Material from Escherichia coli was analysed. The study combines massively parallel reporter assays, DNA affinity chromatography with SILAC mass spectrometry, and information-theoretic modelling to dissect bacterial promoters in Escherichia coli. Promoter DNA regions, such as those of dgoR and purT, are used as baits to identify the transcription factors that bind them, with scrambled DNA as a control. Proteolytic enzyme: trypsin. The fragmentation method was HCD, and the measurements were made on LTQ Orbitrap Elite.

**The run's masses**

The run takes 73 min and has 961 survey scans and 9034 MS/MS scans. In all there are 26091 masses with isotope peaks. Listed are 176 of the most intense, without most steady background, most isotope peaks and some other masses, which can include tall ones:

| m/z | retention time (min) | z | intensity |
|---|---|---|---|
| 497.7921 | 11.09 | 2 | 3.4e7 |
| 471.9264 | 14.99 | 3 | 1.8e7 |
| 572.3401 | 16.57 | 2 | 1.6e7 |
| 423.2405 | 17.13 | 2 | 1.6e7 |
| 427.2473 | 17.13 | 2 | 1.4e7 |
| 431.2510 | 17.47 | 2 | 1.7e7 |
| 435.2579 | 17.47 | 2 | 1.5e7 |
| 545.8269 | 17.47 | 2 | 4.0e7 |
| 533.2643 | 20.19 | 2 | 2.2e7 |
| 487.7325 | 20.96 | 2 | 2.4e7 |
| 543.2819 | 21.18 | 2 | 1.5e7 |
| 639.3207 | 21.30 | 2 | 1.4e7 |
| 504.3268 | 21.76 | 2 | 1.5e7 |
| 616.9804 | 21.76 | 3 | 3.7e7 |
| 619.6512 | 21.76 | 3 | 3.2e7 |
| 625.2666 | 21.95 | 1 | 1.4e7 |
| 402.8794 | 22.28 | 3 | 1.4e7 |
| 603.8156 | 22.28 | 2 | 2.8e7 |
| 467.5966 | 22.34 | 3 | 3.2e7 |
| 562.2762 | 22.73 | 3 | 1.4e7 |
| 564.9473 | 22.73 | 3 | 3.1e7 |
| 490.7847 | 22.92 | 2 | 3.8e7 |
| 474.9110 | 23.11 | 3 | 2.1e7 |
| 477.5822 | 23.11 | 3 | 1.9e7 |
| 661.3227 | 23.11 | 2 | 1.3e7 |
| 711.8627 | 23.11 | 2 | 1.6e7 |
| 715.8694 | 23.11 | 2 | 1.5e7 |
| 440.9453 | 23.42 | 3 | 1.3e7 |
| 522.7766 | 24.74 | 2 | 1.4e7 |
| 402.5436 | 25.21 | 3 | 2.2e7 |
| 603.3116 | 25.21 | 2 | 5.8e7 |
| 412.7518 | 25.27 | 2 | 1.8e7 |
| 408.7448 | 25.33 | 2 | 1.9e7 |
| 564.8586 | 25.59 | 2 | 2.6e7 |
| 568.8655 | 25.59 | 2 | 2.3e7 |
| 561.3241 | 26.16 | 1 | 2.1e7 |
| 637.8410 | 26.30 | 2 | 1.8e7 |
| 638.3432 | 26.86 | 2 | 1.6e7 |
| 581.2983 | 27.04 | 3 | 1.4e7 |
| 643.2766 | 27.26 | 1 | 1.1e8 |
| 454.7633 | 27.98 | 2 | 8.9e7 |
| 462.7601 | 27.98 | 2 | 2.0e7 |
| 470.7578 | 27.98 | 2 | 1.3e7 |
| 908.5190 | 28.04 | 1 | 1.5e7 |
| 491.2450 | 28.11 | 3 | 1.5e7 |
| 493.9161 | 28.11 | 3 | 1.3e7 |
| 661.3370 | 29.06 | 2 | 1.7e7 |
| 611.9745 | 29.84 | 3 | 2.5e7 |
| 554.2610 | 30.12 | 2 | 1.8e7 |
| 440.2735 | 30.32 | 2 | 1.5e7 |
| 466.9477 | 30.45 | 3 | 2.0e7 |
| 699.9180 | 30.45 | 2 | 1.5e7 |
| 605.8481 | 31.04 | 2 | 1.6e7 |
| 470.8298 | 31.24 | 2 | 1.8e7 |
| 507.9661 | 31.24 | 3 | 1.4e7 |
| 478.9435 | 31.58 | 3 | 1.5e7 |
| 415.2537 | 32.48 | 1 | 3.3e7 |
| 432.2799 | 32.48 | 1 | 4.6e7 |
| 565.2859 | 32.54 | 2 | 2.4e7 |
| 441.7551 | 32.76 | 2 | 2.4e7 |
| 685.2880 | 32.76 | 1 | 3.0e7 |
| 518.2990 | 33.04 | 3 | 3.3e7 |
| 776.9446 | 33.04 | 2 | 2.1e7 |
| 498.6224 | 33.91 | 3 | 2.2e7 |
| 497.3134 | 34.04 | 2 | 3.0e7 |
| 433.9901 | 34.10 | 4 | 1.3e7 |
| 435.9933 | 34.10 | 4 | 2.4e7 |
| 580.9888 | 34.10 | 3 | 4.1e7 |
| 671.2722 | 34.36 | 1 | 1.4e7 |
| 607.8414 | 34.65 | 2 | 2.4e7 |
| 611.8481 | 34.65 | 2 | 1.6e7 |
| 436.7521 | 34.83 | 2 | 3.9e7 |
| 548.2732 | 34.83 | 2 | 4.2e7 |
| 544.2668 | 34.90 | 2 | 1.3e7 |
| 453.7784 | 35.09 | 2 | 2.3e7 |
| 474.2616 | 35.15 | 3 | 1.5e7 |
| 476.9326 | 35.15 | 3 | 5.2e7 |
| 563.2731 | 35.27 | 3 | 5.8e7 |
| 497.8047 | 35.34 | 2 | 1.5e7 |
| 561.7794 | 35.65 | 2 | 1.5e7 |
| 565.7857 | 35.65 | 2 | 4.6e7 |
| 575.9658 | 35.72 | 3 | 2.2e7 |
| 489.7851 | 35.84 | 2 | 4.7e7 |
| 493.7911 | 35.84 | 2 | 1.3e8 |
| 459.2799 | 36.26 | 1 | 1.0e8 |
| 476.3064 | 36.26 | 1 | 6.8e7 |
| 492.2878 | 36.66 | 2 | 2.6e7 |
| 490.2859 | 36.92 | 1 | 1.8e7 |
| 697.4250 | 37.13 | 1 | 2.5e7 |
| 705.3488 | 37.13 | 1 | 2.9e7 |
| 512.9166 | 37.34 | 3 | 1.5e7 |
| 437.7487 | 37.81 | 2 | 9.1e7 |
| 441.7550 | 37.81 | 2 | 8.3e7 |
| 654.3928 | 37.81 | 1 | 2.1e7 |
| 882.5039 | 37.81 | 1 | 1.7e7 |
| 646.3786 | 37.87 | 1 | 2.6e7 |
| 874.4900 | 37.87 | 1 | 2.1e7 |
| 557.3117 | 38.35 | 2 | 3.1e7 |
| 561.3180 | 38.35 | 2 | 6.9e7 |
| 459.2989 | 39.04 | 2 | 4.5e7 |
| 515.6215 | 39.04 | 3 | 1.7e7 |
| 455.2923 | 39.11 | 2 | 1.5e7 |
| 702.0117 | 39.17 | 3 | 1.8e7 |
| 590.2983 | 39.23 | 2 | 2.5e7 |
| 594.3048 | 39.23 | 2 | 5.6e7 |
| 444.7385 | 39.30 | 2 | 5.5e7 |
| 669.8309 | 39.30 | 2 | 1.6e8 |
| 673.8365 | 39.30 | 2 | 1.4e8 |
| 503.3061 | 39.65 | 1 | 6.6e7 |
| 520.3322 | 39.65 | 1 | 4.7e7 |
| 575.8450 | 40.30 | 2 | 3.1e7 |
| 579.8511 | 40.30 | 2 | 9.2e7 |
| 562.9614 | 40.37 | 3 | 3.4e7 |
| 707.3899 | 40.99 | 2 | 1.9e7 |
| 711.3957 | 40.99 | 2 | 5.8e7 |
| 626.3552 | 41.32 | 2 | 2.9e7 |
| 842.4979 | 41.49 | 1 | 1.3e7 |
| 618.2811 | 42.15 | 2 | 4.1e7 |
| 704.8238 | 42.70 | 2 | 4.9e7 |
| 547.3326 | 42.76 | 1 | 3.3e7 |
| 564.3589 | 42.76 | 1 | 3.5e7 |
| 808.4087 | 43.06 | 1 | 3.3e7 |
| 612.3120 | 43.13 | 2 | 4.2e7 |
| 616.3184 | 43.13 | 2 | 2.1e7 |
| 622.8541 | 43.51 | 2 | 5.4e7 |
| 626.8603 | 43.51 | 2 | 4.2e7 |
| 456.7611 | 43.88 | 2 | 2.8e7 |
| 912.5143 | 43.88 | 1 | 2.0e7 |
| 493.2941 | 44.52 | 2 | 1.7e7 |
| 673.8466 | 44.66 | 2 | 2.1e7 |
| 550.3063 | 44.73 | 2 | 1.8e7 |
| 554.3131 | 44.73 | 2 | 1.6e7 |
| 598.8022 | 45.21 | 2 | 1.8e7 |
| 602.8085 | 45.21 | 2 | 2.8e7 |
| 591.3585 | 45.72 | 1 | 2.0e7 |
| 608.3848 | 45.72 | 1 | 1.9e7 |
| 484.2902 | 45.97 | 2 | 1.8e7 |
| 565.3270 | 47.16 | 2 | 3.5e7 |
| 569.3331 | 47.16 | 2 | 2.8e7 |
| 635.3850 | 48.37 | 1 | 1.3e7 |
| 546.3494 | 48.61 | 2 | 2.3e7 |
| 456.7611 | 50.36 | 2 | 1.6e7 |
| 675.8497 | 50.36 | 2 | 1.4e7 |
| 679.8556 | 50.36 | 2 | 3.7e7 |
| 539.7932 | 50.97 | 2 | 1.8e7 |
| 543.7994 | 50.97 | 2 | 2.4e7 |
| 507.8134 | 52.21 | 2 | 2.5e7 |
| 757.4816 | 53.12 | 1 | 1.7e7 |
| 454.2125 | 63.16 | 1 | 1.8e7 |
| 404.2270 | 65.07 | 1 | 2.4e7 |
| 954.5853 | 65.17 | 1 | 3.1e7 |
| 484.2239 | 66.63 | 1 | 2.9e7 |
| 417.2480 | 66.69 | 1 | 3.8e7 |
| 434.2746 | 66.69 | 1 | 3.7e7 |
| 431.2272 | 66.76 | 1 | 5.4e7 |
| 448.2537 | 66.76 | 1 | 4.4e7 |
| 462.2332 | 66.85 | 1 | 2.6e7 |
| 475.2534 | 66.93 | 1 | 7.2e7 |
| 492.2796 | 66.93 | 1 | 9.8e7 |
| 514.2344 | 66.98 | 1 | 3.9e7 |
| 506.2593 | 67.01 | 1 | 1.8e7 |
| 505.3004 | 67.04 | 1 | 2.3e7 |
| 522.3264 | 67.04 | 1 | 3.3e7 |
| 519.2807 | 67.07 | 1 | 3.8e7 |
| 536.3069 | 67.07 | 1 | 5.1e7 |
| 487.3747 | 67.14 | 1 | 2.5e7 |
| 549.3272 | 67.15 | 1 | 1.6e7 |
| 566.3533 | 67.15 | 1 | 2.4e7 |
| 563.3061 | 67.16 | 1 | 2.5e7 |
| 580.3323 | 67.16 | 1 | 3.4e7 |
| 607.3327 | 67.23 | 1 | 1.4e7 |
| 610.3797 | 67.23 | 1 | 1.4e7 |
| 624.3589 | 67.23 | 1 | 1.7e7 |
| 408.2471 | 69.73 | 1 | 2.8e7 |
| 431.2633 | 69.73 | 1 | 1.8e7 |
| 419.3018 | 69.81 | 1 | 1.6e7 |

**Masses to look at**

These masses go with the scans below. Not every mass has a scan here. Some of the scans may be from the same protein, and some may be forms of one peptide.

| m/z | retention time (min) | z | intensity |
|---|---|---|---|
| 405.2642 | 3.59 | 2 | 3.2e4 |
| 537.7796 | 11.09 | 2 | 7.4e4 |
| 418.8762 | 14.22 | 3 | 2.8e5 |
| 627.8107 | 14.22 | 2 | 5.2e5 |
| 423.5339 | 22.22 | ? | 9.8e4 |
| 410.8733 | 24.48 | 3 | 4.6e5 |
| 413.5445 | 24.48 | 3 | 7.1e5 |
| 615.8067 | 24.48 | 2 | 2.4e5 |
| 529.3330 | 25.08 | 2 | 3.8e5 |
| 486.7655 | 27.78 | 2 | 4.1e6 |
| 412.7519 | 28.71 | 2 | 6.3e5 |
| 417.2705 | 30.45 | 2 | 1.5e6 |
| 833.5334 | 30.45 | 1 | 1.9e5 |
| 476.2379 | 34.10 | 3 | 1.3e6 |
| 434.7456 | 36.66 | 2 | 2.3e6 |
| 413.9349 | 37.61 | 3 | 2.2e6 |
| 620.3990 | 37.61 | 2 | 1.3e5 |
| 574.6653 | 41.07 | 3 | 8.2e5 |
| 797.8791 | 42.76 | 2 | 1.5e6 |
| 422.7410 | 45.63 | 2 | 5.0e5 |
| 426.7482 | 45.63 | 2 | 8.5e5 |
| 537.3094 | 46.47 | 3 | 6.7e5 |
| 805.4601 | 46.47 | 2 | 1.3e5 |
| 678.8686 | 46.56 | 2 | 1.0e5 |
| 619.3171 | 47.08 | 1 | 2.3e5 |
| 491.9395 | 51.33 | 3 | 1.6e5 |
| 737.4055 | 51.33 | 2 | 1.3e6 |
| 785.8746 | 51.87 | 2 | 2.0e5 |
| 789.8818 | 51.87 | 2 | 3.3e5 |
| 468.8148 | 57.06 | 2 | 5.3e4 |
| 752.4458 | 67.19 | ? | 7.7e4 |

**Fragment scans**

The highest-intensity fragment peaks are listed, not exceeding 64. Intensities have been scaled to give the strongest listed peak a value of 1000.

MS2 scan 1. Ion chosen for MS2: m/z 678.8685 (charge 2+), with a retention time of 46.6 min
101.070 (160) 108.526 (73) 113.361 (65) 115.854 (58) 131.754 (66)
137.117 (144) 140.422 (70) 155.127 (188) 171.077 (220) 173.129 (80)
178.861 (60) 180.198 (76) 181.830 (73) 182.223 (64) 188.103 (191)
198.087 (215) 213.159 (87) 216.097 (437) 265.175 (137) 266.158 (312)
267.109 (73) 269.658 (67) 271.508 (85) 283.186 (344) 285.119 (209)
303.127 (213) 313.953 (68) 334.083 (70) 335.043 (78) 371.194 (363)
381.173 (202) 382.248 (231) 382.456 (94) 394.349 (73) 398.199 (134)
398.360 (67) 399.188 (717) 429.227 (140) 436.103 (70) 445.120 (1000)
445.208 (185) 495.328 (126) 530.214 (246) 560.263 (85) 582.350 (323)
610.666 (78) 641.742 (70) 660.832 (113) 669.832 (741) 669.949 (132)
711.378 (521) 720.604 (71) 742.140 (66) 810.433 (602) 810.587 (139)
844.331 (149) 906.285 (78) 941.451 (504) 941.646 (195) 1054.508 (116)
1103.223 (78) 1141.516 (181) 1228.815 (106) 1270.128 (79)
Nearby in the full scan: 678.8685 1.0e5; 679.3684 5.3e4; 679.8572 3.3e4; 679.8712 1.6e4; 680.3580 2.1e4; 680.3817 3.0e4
Annotation:
669.832 precursor-H2O++
399.188 b4-NH3
711.378 y6
216.097 b2
283.186 y2
582.350 y5
266.158 y2-NH3
530.214 b5-NH3
382.248 y3
198.087 b2-H2O
303.127 b3
285.119 b3-H2O
188.103 a2
155.127 y1
101.070 a1
137.117 y1-H2O
429.227 internal-VESL
265.175 y2-H2O
398.199 b4-H2O
495.328 y4
Candidate: QSSLMVESLVQK[Label:13C(6)15N(2)] (prob. 99%)
Source protein: 5'-methylthioadenosine/S-adenosylhomocysteine nucleosidase (mtnN, P0AF14)

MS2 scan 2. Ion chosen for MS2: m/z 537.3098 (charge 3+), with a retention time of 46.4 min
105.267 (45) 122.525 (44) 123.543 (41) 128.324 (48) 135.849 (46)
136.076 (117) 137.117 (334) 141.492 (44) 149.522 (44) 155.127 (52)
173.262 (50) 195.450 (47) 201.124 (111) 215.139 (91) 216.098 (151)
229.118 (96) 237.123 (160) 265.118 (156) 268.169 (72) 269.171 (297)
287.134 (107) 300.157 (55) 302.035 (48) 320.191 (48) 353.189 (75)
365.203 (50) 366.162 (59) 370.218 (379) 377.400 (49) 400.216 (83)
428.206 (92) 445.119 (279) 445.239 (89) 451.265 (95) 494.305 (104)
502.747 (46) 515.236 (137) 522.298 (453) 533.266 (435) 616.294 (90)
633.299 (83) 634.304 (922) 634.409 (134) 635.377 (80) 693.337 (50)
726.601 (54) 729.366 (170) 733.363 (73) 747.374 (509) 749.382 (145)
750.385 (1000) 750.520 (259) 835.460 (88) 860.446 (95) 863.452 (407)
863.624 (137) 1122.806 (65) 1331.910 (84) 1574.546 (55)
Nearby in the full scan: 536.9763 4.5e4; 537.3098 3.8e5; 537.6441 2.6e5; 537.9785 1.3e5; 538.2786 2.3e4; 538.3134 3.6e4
Annotation:
750.385 b7
634.304 y5
747.374 y6
522.298 b5
533.266 y4
863.452 b8
370.218 y3
269.171 y2
729.366 y6-H2O
136.076 imm. Y
494.305 a5
451.265 b4
860.446 y7
428.206 internal-QALD
616.294 y5-H2O
635.377 b6
353.189 y3-NH3
733.363 b7-NH3
366.162 internal-TYT
155.127 y1
365.203 y6-H2O++
Candidate: K[Label:13C(6)15N(2)]VSQALDILTYTNK[Label:13C(6)15N(2)] (prob. 99%)
Source protein: Large ribosomal subunit protein uL22 (rplV, P61177)

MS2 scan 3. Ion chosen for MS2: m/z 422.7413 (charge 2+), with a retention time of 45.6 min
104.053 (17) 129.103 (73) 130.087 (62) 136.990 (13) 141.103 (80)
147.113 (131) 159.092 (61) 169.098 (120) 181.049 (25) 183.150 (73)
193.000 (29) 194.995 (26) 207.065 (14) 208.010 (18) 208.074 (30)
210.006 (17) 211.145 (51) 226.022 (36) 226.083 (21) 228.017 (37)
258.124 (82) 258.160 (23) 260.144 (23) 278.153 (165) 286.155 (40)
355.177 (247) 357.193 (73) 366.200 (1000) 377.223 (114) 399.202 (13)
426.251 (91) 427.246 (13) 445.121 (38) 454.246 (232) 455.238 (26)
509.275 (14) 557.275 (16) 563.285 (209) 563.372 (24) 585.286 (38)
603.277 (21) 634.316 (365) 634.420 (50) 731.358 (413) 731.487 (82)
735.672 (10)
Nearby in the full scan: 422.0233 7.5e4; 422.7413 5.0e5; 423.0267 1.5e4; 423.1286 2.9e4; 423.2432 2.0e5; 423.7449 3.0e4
Annotation:
366.200 y6++
355.177 internal-PAW
454.246 internal-PAWV
278.153 y2
147.113 y1
169.098 internal-PA
377.223 y3
258.124 internal-AW
141.103 internal-PA-CO
357.193 internal-AWV
183.150 a2
129.103 y1-H2O
130.087 y1-NH3
159.092 imm. W
211.145 b2
286.155 internal-WV
585.286 internal-PAWVM
260.144 y2-H2O
258.160 internal-WV-CO
104.053 imm. M
Candidate: LPAWVMK (prob. 99%)
Source protein: Inhibitor of vertebrate lysozyme (ivy, P0AD60)

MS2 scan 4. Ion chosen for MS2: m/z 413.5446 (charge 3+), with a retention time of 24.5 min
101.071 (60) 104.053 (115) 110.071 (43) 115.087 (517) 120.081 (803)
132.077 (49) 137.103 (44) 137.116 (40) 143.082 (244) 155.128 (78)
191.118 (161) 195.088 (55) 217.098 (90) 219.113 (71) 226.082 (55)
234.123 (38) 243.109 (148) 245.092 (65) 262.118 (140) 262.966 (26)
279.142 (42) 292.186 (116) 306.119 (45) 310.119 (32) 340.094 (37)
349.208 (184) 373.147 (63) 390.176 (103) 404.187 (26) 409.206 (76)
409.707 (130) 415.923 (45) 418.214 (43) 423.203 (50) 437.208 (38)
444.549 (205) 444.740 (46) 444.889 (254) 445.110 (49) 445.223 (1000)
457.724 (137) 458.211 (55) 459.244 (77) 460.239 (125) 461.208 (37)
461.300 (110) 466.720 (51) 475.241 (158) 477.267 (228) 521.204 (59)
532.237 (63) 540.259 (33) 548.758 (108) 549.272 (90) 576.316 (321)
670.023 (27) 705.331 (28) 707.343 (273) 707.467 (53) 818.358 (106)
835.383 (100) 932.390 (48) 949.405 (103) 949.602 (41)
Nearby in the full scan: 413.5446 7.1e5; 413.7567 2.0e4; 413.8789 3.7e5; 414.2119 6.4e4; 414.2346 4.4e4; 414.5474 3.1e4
Annotation:
120.081 imm. F
115.087 a2
576.316 y5
143.082 b2
477.267 y4
349.208 y3
191.118 internal-AF-CO
475.241 y8++
243.109 internal-NQ
262.118 internal-FN
409.707 y7-NH3++
460.239 y4-NH3
292.186 y2
104.053 imm. M
548.758 y9++
390.176 internal-FNQ
155.128 y1
219.113 internal-AF
532.237 b5
101.071 imm. Q
195.088 internal-GH
466.720 y8-NH3++
110.071 imm. H
418.214 y7++
137.116 y1-H2O
234.123 internal-FN-CO
461.208 internal-AFNQ
540.259 y9-NH3++
404.187 b4
Candidate: AAFNQMVQGHK[Label:13C(6)15N(2)] (prob. 99%)
Source protein: Inhibitor of vertebrate lysozyme (ivy, P0AD60)

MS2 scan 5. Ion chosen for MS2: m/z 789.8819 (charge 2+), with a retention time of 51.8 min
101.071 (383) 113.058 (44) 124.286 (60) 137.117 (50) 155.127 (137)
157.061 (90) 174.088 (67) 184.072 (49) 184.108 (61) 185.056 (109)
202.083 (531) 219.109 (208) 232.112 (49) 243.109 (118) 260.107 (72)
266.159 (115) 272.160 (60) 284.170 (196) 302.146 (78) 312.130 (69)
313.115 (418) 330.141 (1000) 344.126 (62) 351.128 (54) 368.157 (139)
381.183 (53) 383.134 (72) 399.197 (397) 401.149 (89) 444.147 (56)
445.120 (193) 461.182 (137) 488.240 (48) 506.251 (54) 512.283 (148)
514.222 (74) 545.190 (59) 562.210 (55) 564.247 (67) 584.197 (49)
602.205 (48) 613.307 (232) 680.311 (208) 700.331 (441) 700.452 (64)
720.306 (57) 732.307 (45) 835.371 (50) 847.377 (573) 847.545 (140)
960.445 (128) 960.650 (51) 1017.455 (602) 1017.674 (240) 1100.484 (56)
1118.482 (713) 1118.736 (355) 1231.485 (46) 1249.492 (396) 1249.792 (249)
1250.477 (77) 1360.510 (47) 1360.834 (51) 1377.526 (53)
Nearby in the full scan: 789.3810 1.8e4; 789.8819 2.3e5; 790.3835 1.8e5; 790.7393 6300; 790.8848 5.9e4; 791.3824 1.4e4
Annotation:
330.141 b3
202.083 b2
313.115 b3-NH3
399.197 y3
101.071 imm. Q
284.170 y2
512.283 y4
155.127 y1
461.182 b4
266.159 y2-H2O
185.056 b2-NH3
302.146 a3
312.130 b3-H2O
174.088 a2
272.160 internal-TGL
381.183 y3-H2O
137.117 y1-H2O
184.072 b2-H2O
Candidate: SNQMTGLFSTIDEK[Label:13C(6)15N(2)] (prob. 99%)
Source protein: Inhibitor of vertebrate lysozyme (ivy, P0AD60)

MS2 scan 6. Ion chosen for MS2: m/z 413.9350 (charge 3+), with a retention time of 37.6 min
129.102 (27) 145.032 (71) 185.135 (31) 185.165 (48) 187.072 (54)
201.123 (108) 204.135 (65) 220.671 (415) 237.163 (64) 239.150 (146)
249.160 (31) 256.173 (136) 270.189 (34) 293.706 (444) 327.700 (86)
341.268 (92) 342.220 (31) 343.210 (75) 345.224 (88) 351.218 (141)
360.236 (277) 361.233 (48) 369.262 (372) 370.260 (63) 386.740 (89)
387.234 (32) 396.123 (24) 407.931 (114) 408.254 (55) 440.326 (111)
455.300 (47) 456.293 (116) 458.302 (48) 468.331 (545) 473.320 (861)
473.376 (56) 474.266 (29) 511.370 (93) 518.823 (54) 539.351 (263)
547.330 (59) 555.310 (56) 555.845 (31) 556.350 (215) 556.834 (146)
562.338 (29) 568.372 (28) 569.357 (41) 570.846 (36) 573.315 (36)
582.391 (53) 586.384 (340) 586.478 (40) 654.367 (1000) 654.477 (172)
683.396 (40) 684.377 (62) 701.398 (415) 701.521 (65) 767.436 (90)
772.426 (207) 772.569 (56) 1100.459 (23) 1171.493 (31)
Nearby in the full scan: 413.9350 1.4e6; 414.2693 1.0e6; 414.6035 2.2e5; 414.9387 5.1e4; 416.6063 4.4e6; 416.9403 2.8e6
Annotation:
473.320 y4
468.331 b4
293.706 y5++
369.262 b3
586.384 y5
360.236 y3
539.351 b5
239.150 b2-NH3
351.218 y6++
256.173 b2
456.293 y4-NH3
407.931 precursor-H2O+++
511.370 a5
341.268 a3
386.740 y7++
327.700 b6++
343.210 y3-NH3
204.135 y2
237.163 y4++
370.260 b3 isotope
547.330 b10++
408.254 precursor-NH3+++
518.823 b9++
187.072 internal-AD
361.233 y3 isotope
569.357 y5-NH3
683.396 y6-H2O
570.846 y10++
270.189 b5++
342.220 y6-H2O++
185.135 b3++
562.338 y10-NH3++
129.102 y1-H2O
Candidate: VRLVADLIRGK (prob. 99%)
Source protein: Large ribosomal subunit protein uL22 (rplV, P61177)

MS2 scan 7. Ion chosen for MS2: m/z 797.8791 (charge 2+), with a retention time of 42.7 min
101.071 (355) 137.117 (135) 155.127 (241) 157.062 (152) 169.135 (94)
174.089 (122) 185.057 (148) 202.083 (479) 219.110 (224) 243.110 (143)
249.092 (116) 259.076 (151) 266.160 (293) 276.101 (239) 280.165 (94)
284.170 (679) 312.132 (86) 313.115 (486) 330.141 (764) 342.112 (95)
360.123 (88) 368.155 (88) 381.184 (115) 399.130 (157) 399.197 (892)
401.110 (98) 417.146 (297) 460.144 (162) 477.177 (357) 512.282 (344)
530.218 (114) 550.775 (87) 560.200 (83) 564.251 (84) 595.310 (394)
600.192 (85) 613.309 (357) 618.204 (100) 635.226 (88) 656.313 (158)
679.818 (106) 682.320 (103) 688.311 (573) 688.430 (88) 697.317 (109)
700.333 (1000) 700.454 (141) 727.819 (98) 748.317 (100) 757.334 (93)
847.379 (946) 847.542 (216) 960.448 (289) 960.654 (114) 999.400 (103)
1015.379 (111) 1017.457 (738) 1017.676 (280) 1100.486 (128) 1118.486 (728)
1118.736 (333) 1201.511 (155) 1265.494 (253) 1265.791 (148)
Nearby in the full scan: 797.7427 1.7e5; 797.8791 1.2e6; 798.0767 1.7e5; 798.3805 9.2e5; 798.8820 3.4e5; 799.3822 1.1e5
Relative to scan 5, the neutral mass is about 15.99 Da heavier. Shared peaks include that scan's b2, b3, y1, y2, y3 and y4. Shifted by that mass: that scan's b4 to 477.177.
Annotation:
399.197 y3
330.141 b3
284.170 y2
313.115 b3-NH3
202.083 b2
595.310 y5-H2O
477.177 b4
101.071 imm. Q
512.282 y4
266.160 y2-H2O
155.127 y1
276.101 internal-QM[Oxidation]
460.144 b4-NH3
185.057 b2-NH3
243.110 internal-NQ
137.117 y1-H2O
174.089 a2
249.092 internal-M[Oxidation]T
381.184 y3-H2O
748.317 b7
618.204 b6-NH3
550.775 y10-H2O++
312.132 b3-H2O
560.200 b5-H2O
Candidate: SNQM[Oxidation]TGLFSTIDEK[Label:13C(6)15N(2)] (prob. 99%)
Source protein: Inhibitor of vertebrate lysozyme (ivy, P0AD60)

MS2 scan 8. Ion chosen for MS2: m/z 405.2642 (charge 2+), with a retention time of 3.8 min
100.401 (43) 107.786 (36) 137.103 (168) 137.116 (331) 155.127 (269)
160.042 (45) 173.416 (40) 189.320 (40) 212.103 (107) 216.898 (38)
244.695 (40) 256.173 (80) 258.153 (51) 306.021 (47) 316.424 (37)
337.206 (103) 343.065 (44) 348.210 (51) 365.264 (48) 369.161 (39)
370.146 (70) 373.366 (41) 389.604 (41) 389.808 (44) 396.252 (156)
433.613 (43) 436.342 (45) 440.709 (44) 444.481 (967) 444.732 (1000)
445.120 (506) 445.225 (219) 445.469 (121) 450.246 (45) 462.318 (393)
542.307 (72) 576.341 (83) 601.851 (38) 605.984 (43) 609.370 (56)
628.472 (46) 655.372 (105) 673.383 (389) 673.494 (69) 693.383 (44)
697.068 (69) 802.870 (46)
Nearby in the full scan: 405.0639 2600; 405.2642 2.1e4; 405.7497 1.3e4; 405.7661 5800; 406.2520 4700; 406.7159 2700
Annotation:
462.318 y4
673.383 y6
137.116 y1-H2O
155.127 y1
396.252 precursor-H2O++
655.372 b6
337.206 y6++
576.341 y5
542.307 b5
348.210 b3
365.264 y3
Candidate: K[Label:13C(6)15N(2)]PNPPIK[Label:13C(6)15N(2)] (prob. 99%)
Source protein: Peptidyl-prolyl cis-trans isomerase A (ppiA, P0AFL5)

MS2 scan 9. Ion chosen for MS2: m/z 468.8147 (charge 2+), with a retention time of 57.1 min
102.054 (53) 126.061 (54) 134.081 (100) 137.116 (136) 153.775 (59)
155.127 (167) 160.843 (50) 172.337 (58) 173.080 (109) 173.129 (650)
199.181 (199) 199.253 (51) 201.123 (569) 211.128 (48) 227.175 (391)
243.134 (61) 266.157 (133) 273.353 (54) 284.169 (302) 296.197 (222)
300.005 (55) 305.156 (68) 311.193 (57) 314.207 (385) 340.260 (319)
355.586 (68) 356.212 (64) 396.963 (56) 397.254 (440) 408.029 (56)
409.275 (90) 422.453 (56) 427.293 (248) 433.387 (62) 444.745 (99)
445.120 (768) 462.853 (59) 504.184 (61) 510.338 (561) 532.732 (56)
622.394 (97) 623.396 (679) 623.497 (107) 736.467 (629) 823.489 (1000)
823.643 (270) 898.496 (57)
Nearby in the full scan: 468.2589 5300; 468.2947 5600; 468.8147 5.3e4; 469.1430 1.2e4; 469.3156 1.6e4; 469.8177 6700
Annotation:
173.129 a2
201.123 b2
510.338 y4
397.254 y3
314.207 b3
340.260 internal-ILL
284.169 y2
427.293 b4
296.197 b3-H2O
155.127 y1
137.116 y1-H2O
266.157 y2-H2O
356.212 internal-LLE
102.054 imm. E
Candidate: LSILLLEK[Label:13C(6)15N(2)] (prob. 99%)
Source protein: Uncharacterized GST-like protein YibF (yibF, P0ACA1)

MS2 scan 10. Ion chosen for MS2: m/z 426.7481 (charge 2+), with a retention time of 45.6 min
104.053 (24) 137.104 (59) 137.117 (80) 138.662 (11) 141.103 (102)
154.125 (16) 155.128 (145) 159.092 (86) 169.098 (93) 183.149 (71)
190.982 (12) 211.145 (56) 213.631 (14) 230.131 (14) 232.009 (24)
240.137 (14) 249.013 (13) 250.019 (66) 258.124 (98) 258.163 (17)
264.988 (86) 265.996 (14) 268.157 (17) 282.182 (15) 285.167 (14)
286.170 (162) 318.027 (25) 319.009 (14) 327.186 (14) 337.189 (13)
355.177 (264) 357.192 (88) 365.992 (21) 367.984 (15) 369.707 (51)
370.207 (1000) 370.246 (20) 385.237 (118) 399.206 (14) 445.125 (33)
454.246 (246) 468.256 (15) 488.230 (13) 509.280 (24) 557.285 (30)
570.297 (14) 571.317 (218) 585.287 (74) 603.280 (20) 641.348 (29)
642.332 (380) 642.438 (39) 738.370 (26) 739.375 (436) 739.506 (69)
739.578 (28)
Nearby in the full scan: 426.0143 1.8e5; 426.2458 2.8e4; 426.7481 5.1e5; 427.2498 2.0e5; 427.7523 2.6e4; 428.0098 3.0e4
Compared with scan 3, the neutral mass is about 8.01 Da heavier. Shared peaks include that scan's b2. Moved by the same mass, divided by the ion's charge: scan 3's y1 to 155.128, y2 to 286.170, y3 to 385.237, y6++ to 370.207.
Annotation:
370.207 y6++
355.177 internal-PAW
454.246 internal-PAWV
571.317 y4
286.170 y2
155.128 y1
385.237 y3
141.103 internal-PA-CO
258.124 internal-AW
169.098 internal-PA
357.192 internal-AWV
159.092 imm. W
137.117 y1-H2O
585.287 internal-PAWVM
183.149 a2
211.145 b2
104.053 imm. M
268.157 y2-H2O
282.182 b3
230.131 internal-AW-CO
488.230 internal-AWVM
Candidate: LPAWVMK[Label:13C(6)15N(2)] (prob. 99%)
Source protein: Inhibitor of vertebrate lysozyme (ivy, P0AD60)

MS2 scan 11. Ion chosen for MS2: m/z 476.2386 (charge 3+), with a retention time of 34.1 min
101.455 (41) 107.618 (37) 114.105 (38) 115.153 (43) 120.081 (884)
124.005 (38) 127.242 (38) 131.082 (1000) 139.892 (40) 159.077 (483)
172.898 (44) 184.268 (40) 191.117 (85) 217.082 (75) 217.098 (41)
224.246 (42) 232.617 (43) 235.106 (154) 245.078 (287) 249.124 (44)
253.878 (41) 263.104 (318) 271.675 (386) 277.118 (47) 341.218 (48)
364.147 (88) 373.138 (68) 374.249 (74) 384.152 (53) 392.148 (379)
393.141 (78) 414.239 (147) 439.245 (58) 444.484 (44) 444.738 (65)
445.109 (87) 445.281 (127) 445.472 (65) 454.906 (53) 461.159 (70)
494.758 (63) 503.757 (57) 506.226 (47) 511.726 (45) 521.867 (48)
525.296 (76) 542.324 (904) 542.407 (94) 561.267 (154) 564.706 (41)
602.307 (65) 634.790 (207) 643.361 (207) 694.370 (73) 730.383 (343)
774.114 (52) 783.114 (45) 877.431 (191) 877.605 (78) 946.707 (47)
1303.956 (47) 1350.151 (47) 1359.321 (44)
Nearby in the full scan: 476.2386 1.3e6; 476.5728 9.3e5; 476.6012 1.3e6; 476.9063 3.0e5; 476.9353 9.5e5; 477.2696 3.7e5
Annotation:
131.082 a2
542.324 y5
120.081 imm. F
159.077 b2
271.675 y5++
730.383 y7
263.104 internal-FD
245.078 internal-DE
634.790 y11++
643.361 y6
561.267 y10++
235.106 internal-FS
445.281 y4
364.147 internal-EFS
525.296 y5-NH3
217.082 internal-DE-CO
374.249 y3
494.758 y9-H2O++
439.245 y8++
503.757 y9++
277.118 internal-EF
249.124 internal-EF-CO
217.098 internal-FS-H2O
Candidate: SAFDEFSTPAARK (prob. 99%)
Source protein: Glutaredoxin 2 (grxB, P0AC61)

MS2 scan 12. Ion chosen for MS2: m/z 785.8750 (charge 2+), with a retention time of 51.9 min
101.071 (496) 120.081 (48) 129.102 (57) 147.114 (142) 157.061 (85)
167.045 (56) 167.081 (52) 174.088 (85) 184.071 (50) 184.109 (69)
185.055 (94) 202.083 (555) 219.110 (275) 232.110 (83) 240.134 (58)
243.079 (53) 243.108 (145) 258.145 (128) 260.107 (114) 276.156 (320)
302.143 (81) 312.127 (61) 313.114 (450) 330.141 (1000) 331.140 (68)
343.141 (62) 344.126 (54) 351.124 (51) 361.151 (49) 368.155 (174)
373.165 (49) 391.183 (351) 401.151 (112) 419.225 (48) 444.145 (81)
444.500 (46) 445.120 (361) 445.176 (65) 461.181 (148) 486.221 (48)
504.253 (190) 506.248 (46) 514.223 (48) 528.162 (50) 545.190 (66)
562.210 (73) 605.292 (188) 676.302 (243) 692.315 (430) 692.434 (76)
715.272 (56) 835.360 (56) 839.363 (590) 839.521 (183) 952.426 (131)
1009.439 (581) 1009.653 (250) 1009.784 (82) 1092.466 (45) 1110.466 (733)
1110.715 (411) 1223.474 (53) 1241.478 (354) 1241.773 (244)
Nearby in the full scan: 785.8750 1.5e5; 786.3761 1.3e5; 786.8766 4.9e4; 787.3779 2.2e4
Against scan 5, the neutral mass is about 8.01 Da lighter. Shared peaks include that scan's b2, b3 and b4. Moved by the same mass: that scan's y1 to 147.114, y2 to 276.156, y3 to 391.183.
Annotation:
330.141 b3
202.083 b2
101.071 imm. Q
313.114 b3-NH3
391.183 y3
276.156 y2
461.181 b4
147.114 y1
258.145 y2-H2O
185.055 b2-NH3
174.088 a2
302.143 a3
331.140 b3 isotope
343.141 internal-QMT-H2O
312.127 b3-H2O
129.102 y1-H2O
184.071 b2-H2O
361.151 internal-QMT
120.081 imm. F
419.225 internal-TGLF
Candidate: SNQMTGLFSTIDEK (prob. 99%)
Source protein: Inhibitor of vertebrate lysozyme (ivy, P0AD60)

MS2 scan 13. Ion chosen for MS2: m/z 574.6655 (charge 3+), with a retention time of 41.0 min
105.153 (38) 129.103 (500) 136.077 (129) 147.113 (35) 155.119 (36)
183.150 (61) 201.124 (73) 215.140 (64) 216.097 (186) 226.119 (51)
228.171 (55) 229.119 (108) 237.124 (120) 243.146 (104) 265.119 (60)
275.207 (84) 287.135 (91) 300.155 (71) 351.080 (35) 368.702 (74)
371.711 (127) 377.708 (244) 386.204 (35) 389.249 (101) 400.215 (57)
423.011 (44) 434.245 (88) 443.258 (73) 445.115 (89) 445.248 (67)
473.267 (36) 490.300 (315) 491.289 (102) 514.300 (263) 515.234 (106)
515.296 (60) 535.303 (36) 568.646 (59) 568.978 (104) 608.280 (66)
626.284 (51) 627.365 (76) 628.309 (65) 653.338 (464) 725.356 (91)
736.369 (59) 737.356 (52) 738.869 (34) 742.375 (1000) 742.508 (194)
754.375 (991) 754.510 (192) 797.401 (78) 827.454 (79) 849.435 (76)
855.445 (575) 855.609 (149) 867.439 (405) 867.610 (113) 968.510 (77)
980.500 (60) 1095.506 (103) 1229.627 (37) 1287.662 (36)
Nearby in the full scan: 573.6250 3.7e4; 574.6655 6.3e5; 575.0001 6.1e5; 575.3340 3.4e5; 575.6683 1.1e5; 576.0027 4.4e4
Annotation:
129.103 y1-H2O
490.300 y4
514.300 b5
377.708 y6++
136.077 imm. Y
371.711 b7++
568.978 precursor-NH3+++
491.289 internal-ILTY
389.249 y3
287.135 internal-SQA
434.245 y7++
275.207 y2
627.365 b6
368.702 y6-H2O++
443.258 b4
300.155 internal-ALD
515.296 b5 isotope
568.646 precursor-H2O+++
400.215 internal-SQAL
228.171 b2
535.303 b10++
473.267 y4-NH3
386.204 internal-VSQA
147.113 y1
Candidate: KVSQALDILTYTNKK (prob. 99%)
Source protein: Large ribosomal subunit protein uL22 (rplV, P61177)

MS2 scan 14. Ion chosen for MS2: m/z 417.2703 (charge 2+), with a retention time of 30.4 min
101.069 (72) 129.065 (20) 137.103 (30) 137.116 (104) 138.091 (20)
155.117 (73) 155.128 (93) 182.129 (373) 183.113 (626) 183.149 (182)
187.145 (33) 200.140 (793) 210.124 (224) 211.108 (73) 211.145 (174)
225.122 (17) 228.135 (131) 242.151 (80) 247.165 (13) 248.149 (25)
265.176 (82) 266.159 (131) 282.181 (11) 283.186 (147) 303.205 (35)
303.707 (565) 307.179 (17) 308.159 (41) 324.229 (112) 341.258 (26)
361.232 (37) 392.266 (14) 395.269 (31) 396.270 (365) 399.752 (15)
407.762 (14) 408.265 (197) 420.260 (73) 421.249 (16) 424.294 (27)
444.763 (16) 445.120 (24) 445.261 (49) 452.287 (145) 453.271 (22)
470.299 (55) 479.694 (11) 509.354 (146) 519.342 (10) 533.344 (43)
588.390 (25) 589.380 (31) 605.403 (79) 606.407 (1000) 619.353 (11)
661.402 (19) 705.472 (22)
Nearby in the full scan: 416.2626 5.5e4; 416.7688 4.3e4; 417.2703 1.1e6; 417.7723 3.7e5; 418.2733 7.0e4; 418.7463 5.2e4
Annotation:
606.407 y5
200.140 a2
303.707 y5++
396.270 y3
210.124 b2-H2O
408.265 precursor-H2O++
183.149 internal-PI-CO
211.145 internal-PI
283.186 y2
509.354 y4
452.287 internal-PILQ
266.159 y2-NH3
228.135 b2
324.229 internal-PIL
137.116 y1-H2O
155.128 y1
265.176 y2-H2O
242.151 internal-LQ
211.108 b2-NH3
420.260 b4-H2O
101.069 a1
533.344 b5-H2O
308.159 b3-NH3
589.380 y5-NH3
705.472 y6
661.402 b6-H2O
307.179 b3-H2O
421.249 b4-NH3
Candidate: QVPILQK[Label:13C(6)15N(2)] (prob. 99%)
Source protein: Glutaredoxin 2 (grxB, P0AC61)

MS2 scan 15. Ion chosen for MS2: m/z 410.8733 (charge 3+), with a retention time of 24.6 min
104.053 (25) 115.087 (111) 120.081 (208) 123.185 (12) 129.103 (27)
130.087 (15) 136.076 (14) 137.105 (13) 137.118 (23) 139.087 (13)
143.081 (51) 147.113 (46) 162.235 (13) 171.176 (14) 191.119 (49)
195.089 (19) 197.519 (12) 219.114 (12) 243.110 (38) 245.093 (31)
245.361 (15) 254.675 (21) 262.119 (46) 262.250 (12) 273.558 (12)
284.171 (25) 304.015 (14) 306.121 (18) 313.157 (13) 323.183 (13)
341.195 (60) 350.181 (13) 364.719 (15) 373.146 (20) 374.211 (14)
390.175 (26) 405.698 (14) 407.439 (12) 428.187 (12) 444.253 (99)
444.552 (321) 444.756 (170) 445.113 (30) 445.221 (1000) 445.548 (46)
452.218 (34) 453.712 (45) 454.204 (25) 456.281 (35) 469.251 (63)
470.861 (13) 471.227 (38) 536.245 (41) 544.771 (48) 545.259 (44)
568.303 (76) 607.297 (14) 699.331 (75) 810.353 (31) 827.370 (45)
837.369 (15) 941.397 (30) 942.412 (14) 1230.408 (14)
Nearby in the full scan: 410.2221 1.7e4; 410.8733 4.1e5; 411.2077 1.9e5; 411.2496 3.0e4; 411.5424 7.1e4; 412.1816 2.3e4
Against scan 4, the neutral mass is about 8.01 Da lighter. Shared peaks include that scan's b2. Shifted by that mass: that scan's y1 to 147.113, y2 to 284.171, y3 to 341.195, y4 to 469.251, y5 to 568.303.
Annotation:
120.081 imm. F
115.087 a2
568.303 y5
469.251 y4
341.195 y3
143.081 b2
544.771 y9++
147.113 y1
536.245 y9-NH3++
471.227 y8++
452.218 y4-NH3
129.103 y1-H2O
390.175 internal-FNQ
284.171 y2
104.053 imm. M
130.087 y1-NH3
405.698 y7-NH3++
350.181 y6++
323.183 y3-H2O
Candidate: AAFNQMVQGHK (prob. 99%)
Source protein: Inhibitor of vertebrate lysozyme (ivy, P0AD60)

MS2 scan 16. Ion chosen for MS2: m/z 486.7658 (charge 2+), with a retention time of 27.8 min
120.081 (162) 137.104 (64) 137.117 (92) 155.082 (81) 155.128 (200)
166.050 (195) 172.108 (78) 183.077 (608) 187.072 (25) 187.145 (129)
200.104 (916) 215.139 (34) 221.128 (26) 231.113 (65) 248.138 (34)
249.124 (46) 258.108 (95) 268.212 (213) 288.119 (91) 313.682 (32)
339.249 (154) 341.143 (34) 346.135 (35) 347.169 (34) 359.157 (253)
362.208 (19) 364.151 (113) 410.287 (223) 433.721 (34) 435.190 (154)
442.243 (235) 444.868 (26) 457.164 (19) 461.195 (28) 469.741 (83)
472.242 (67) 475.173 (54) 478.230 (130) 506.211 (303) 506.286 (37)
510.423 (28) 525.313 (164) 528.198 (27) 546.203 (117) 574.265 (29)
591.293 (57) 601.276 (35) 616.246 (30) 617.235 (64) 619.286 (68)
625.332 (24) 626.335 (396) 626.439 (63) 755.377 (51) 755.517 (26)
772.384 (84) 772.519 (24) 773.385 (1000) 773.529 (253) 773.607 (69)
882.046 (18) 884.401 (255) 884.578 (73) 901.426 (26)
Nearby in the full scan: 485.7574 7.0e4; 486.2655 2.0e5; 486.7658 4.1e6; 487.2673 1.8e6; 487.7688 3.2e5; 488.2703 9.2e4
Annotation:
200.104 b2
183.077 b2-NH3
359.157 internal-TDAA
442.243 y8-H2O++
410.287 y4
268.212 y2
155.128 y1
525.313 y5
120.081 imm. F
339.249 y3
435.190 internal-FTDA
364.151 internal-FTD
258.108 internal-DAA
137.117 y1-H2O
288.119 internal-TDA
172.108 a2
231.113 internal-FT-H2O
249.124 internal-FT
346.135 internal-FTD-H2O
347.169 b3
313.682 y6++
221.128 internal-FT-CO
187.072 internal-DA
Candidate: AQFTDAAIK[Label:13C(6)15N(2)] (prob. 99%)
Source protein: Superoxide dismutase [Fe] (sodB, P0AGD5)

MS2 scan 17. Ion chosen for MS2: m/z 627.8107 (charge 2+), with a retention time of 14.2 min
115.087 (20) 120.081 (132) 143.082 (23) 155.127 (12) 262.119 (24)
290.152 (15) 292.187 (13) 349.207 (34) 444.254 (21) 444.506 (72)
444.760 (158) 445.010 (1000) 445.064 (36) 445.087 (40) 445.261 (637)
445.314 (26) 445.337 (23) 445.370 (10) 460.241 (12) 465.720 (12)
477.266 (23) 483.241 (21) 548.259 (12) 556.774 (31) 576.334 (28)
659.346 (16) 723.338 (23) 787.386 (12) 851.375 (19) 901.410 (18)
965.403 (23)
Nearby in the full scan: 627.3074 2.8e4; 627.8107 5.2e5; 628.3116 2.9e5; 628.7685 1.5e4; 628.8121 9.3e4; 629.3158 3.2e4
Against scan 4, the neutral mass is about 15.99 Da heavier. Recurring here: that scan's b2, y1, y2, y3 and y4. Shifted by that mass, divided by the ion's charge: scan 4's y8++ to 483.241.
Annotation:
120.081 imm. F
349.207 y3
556.774 y9++
576.334 y5
477.266 y4
143.082 b2
483.241 y8++
115.087 a2
290.152 b3
292.187 y2
548.259 y9-NH3++
155.127 y1
460.241 y4-NH3
Candidate: AAFNQM[Oxidation]VQGHK[Label:13C(6)15N(2)] (prob. 90%)
Source protein: Inhibitor of vertebrate lysozyme (ivy, P0AD60)

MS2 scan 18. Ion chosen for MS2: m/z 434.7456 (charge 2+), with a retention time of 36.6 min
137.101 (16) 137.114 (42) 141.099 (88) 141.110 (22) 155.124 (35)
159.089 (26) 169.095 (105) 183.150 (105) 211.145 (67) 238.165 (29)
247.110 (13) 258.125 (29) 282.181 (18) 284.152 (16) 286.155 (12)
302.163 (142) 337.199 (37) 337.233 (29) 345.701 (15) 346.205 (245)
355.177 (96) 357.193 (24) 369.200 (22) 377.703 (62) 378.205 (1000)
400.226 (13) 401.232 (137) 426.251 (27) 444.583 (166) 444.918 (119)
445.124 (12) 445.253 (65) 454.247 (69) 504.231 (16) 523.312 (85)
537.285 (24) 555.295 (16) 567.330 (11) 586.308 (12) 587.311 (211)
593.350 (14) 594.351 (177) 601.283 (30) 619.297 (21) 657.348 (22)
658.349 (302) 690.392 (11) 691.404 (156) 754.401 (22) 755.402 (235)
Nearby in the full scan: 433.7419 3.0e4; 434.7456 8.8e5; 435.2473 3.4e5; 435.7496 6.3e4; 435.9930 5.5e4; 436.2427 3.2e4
Compared with scan 10, the neutral mass is about 16.00 Da heavier. Shared peaks include scan 10's b2 and b3. Moved by the same mass, divided by the ion's charge: that scan's y2 to 302.163, y3 to 401.232, y4 to 587.311, y6++ to 378.205.
Annotation:
378.205 y6++
658.349 y5
346.205 y6-CH4SO++
755.402 y6
587.311 y4
594.351 y5-CH4SO
691.404 y6-CH4SO
302.163 y2
401.232 y3
169.095 internal-PA
183.150 a2
355.177 internal-PAW
141.099 internal-PA-CO
523.312 y4-CH4SO
454.247 internal-PAWV
211.145 b2
137.114 y1-H2O
601.283 internal-PAWVM[Oxidation]
337.233 y3-CH4SO
238.165 y2-CH4SO
258.125 internal-AW
357.193 internal-AWV
282.181 b3
504.231 internal-AWVM[Oxidation]
284.152 y2-H2O
247.110 internal-VM[Oxidation]
286.155 internal-WV
567.330 b5
Candidate: LPAWVM[Oxidation]K[Label:13C(6)15N(2)] (prob. 99%)
Source protein: Inhibitor of vertebrate lysozyme (ivy, P0AD60)

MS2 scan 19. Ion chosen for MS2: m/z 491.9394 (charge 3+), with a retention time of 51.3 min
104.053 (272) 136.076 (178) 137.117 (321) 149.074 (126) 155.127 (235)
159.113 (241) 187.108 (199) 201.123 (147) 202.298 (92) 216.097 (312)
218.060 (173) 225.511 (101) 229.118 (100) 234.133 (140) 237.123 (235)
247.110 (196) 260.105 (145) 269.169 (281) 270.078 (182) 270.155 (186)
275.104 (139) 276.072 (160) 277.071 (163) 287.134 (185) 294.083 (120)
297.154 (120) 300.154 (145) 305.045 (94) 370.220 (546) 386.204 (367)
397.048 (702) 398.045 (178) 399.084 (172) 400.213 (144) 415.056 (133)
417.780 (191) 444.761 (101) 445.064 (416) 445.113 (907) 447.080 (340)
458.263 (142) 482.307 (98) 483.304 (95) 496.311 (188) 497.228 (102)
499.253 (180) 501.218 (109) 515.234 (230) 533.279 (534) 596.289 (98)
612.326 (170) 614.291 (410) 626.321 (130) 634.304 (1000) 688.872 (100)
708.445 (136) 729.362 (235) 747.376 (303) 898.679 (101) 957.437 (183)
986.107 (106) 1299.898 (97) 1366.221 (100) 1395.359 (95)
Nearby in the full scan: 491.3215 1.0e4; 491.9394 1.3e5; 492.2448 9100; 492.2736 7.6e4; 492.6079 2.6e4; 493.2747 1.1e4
Relative to scan 2, the neutral mass is about 136.11 Da lighter. Recurring here: that scan's y1, y2 and y3.
Annotation:
370.220 y3
533.279 y4
386.204 b4
137.117 y1-H2O
269.169 y2
159.113 a2
155.127 y1
187.108 b2
287.134 internal-SQA
136.076 imm. Y
300.154 internal-ALD
400.213 internal-SQAL
297.154 b3-H2O
596.289 b6-H2O
Candidate: VSQALDILTYTNK[Label:13C(6)15N(2)] (prob. 99%)
Source protein: Large ribosomal subunit protein uL22 (rplV, P61177)

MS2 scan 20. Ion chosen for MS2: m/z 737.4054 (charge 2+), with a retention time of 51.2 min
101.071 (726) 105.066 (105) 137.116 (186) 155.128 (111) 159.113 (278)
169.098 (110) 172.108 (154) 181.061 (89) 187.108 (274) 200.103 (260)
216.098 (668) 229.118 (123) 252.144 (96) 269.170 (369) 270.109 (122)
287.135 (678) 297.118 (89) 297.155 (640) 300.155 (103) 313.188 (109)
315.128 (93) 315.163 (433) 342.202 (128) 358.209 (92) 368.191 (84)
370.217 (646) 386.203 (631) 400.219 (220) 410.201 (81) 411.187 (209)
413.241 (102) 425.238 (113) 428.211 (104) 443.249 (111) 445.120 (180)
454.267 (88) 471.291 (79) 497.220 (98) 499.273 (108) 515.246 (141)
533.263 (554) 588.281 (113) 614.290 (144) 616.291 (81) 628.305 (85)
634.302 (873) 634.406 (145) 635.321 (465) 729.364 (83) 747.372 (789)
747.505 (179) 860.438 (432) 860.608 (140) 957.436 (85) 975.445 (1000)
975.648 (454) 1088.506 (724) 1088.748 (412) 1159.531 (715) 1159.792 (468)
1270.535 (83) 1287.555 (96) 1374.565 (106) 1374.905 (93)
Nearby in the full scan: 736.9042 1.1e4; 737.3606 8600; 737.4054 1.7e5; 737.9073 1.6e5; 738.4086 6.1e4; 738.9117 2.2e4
The same neutral mass as scan 19, in a different charge state and at about the same time. The peaks in common include scan 19's b2, b4, y1, y2 and y3.
Annotation:
101.071 imm. Q
287.135 internal-SQA
370.217 y3
297.155 b3-H2O
386.203 b4
533.263 y4
315.163 b3
269.170 y2
159.113 a2
187.108 b2
400.219 internal-SQAL
137.116 y1-H2O
342.202 internal-LDI
155.128 y1
443.249 internal-DILT
169.098 b2-H2O
313.188 internal-QAL
499.273 b5
428.211 internal-QALD
300.155 internal-ALD
413.241 internal-ALDI
252.144 y2-NH3
358.209 a4
368.191 b4-H2O
471.291 a5
Candidate: VSQALDILTYTNK[Label:13C(6)15N(2)] (prob. 99%)
Source protein: Large ribosomal subunit protein uL22 (rplV, P61177)

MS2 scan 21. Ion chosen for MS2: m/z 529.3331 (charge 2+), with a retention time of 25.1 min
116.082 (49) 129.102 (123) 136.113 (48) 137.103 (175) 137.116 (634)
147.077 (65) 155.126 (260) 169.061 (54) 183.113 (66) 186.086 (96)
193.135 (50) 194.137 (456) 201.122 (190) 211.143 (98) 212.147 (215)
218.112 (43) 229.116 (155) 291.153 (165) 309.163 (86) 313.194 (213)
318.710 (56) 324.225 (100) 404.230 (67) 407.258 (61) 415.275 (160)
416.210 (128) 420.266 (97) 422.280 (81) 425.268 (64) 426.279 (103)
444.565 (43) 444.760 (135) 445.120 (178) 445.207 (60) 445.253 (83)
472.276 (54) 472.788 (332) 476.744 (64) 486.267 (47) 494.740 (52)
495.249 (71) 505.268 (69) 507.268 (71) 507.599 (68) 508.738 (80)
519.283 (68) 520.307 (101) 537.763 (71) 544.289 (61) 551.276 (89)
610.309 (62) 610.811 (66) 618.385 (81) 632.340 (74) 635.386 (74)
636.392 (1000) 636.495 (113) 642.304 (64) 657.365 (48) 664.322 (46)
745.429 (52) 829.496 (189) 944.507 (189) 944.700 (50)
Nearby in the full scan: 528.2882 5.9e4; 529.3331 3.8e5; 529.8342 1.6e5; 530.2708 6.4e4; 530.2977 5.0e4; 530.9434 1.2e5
Annotation:
137.116 y1-H2O
194.137 y2-H2O
472.788 y9++
155.126 y1
212.147 y2
313.194 y3
201.122 a2
415.275 y8++
229.116 b2
426.279 y4
324.225 internal-PLL
309.163 internal-DGK[Label:13C(6)15N(2)]
425.268 internal-PLLT
318.710 y6++
Candidate: LDGK[Label:13C(6)15N(2)]PLLTGK[Label:13C(6)15N(2)] (prob. 99%)
Source protein: Glutaredoxin 2 (grxB, P0AC61)

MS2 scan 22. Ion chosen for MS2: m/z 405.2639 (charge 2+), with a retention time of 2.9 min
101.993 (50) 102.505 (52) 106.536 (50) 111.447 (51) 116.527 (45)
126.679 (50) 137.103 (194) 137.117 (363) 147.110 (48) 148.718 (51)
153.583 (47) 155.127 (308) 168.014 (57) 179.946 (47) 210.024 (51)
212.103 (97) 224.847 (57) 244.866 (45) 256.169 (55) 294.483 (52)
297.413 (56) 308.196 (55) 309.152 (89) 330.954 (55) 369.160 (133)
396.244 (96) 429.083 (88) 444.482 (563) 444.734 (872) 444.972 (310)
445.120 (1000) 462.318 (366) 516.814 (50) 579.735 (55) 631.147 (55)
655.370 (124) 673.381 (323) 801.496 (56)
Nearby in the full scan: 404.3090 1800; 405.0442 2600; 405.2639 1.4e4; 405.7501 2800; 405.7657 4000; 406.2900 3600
Annotation:
462.318 y4
137.117 y1-H2O
155.127 y1
396.244 precursor-H2O++
Candidate: K[Label:13C(6)15N(2)]PNPPIK[Label:13C(6)15N(2)] (prob. 60%)
Source protein: Peptidyl-prolyl cis-trans isomerase A (ppiA, P0AFL5), if the peptide is right

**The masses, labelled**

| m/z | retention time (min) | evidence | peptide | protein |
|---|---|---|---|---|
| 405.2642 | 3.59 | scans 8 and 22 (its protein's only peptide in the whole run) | K[Label:13C(6)15N(2)]PNPPIK[Label:13C(6)15N(2)] | ppiA (rests on one peptide) |
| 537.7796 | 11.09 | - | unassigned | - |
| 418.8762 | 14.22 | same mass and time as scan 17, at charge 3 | AAFNQM[Oxidation]VQGHK[Label:13C(6)15N(2)] | ivy |
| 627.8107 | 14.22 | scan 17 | AAFNQM[Oxidation]VQGHK[Label:13C(6)15N(2)] | ivy |
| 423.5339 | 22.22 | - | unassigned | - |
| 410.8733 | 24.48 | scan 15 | AAFNQMVQGHK | ivy |
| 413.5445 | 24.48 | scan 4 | AAFNQMVQGHK[Label:13C(6)15N(2)] | ivy |
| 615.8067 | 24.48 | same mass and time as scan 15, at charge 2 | AAFNQMVQGHK | ivy |
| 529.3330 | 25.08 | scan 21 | LDGK[Label:13C(6)15N(2)]PLLTGK[Label:13C(6)15N(2)] | grxB |
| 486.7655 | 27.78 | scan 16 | AQFTDAAIK[Label:13C(6)15N(2)] | sodB |
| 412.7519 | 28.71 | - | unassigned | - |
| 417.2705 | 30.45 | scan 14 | QVPILQK[Label:13C(6)15N(2)] | grxB |
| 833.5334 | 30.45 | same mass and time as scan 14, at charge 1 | QVPILQK[Label:13C(6)15N(2)] | grxB |
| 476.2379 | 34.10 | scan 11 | SAFDEFSTPAARK | grxB |
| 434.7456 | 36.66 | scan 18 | LPAWVM[Oxidation]K[Label:13C(6)15N(2)] | ivy |
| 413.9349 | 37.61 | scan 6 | VRLVADLIRGK | rplV |
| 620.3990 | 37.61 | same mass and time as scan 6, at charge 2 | VRLVADLIRGK | rplV |
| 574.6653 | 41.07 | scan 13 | KVSQALDILTYTNKK | rplV |
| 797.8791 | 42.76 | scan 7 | SNQM[Oxidation]TGLFSTIDEK[Label:13C(6)15N(2)] | ivy |
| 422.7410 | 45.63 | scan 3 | LPAWVMK | ivy |
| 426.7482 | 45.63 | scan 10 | LPAWVMK[Label:13C(6)15N(2)] | ivy |
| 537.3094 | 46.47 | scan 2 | K[Label:13C(6)15N(2)]VSQALDILTYTNK[Label:13C(6)15N(2)] | rplV |
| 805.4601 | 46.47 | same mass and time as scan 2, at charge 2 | K[Label:13C(6)15N(2)]VSQALDILTYTNK[Label:13C(6)15N(2)] | rplV |
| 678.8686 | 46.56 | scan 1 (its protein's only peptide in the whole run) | QSSLMVESLVQK[Label:13C(6)15N(2)] | mtnN (rests on one peptide) |
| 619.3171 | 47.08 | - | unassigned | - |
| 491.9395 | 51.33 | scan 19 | VSQALDILTYTNK[Label:13C(6)15N(2)] | rplV |
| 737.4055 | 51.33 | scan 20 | VSQALDILTYTNK[Label:13C(6)15N(2)] | rplV |
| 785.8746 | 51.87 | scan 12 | SNQMTGLFSTIDEK | ivy |
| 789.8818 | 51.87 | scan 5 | SNQMTGLFSTIDEK[Label:13C(6)15N(2)] | ivy |
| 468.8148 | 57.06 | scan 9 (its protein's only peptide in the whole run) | LSILLLEK[Label:13C(6)15N(2)] | yibF (rests on one peptide) |
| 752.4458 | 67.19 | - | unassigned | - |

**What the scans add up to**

- Scans 2, 6, 13, 19 and 20: 4 peptides of Large ribosomal subunit protein uL22 (rplV, P61177). These scans cover residues 17-42 of its 110 residues.
- Scans 3, 4, 5, 7, 10, 12, 15, 17 and 18: 3 peptides of Inhibitor of vertebrate lysozyme (ivy, P0AD60). These scans cover residues 45-62 and 103-116 of its 157 residues.
- Scans 11, 14 and 21: 3 peptides of Glutaredoxin 2 (grxB, P0AC61). These scans cover residues 47-53, 72-81 and 108-120 of its 215 residues.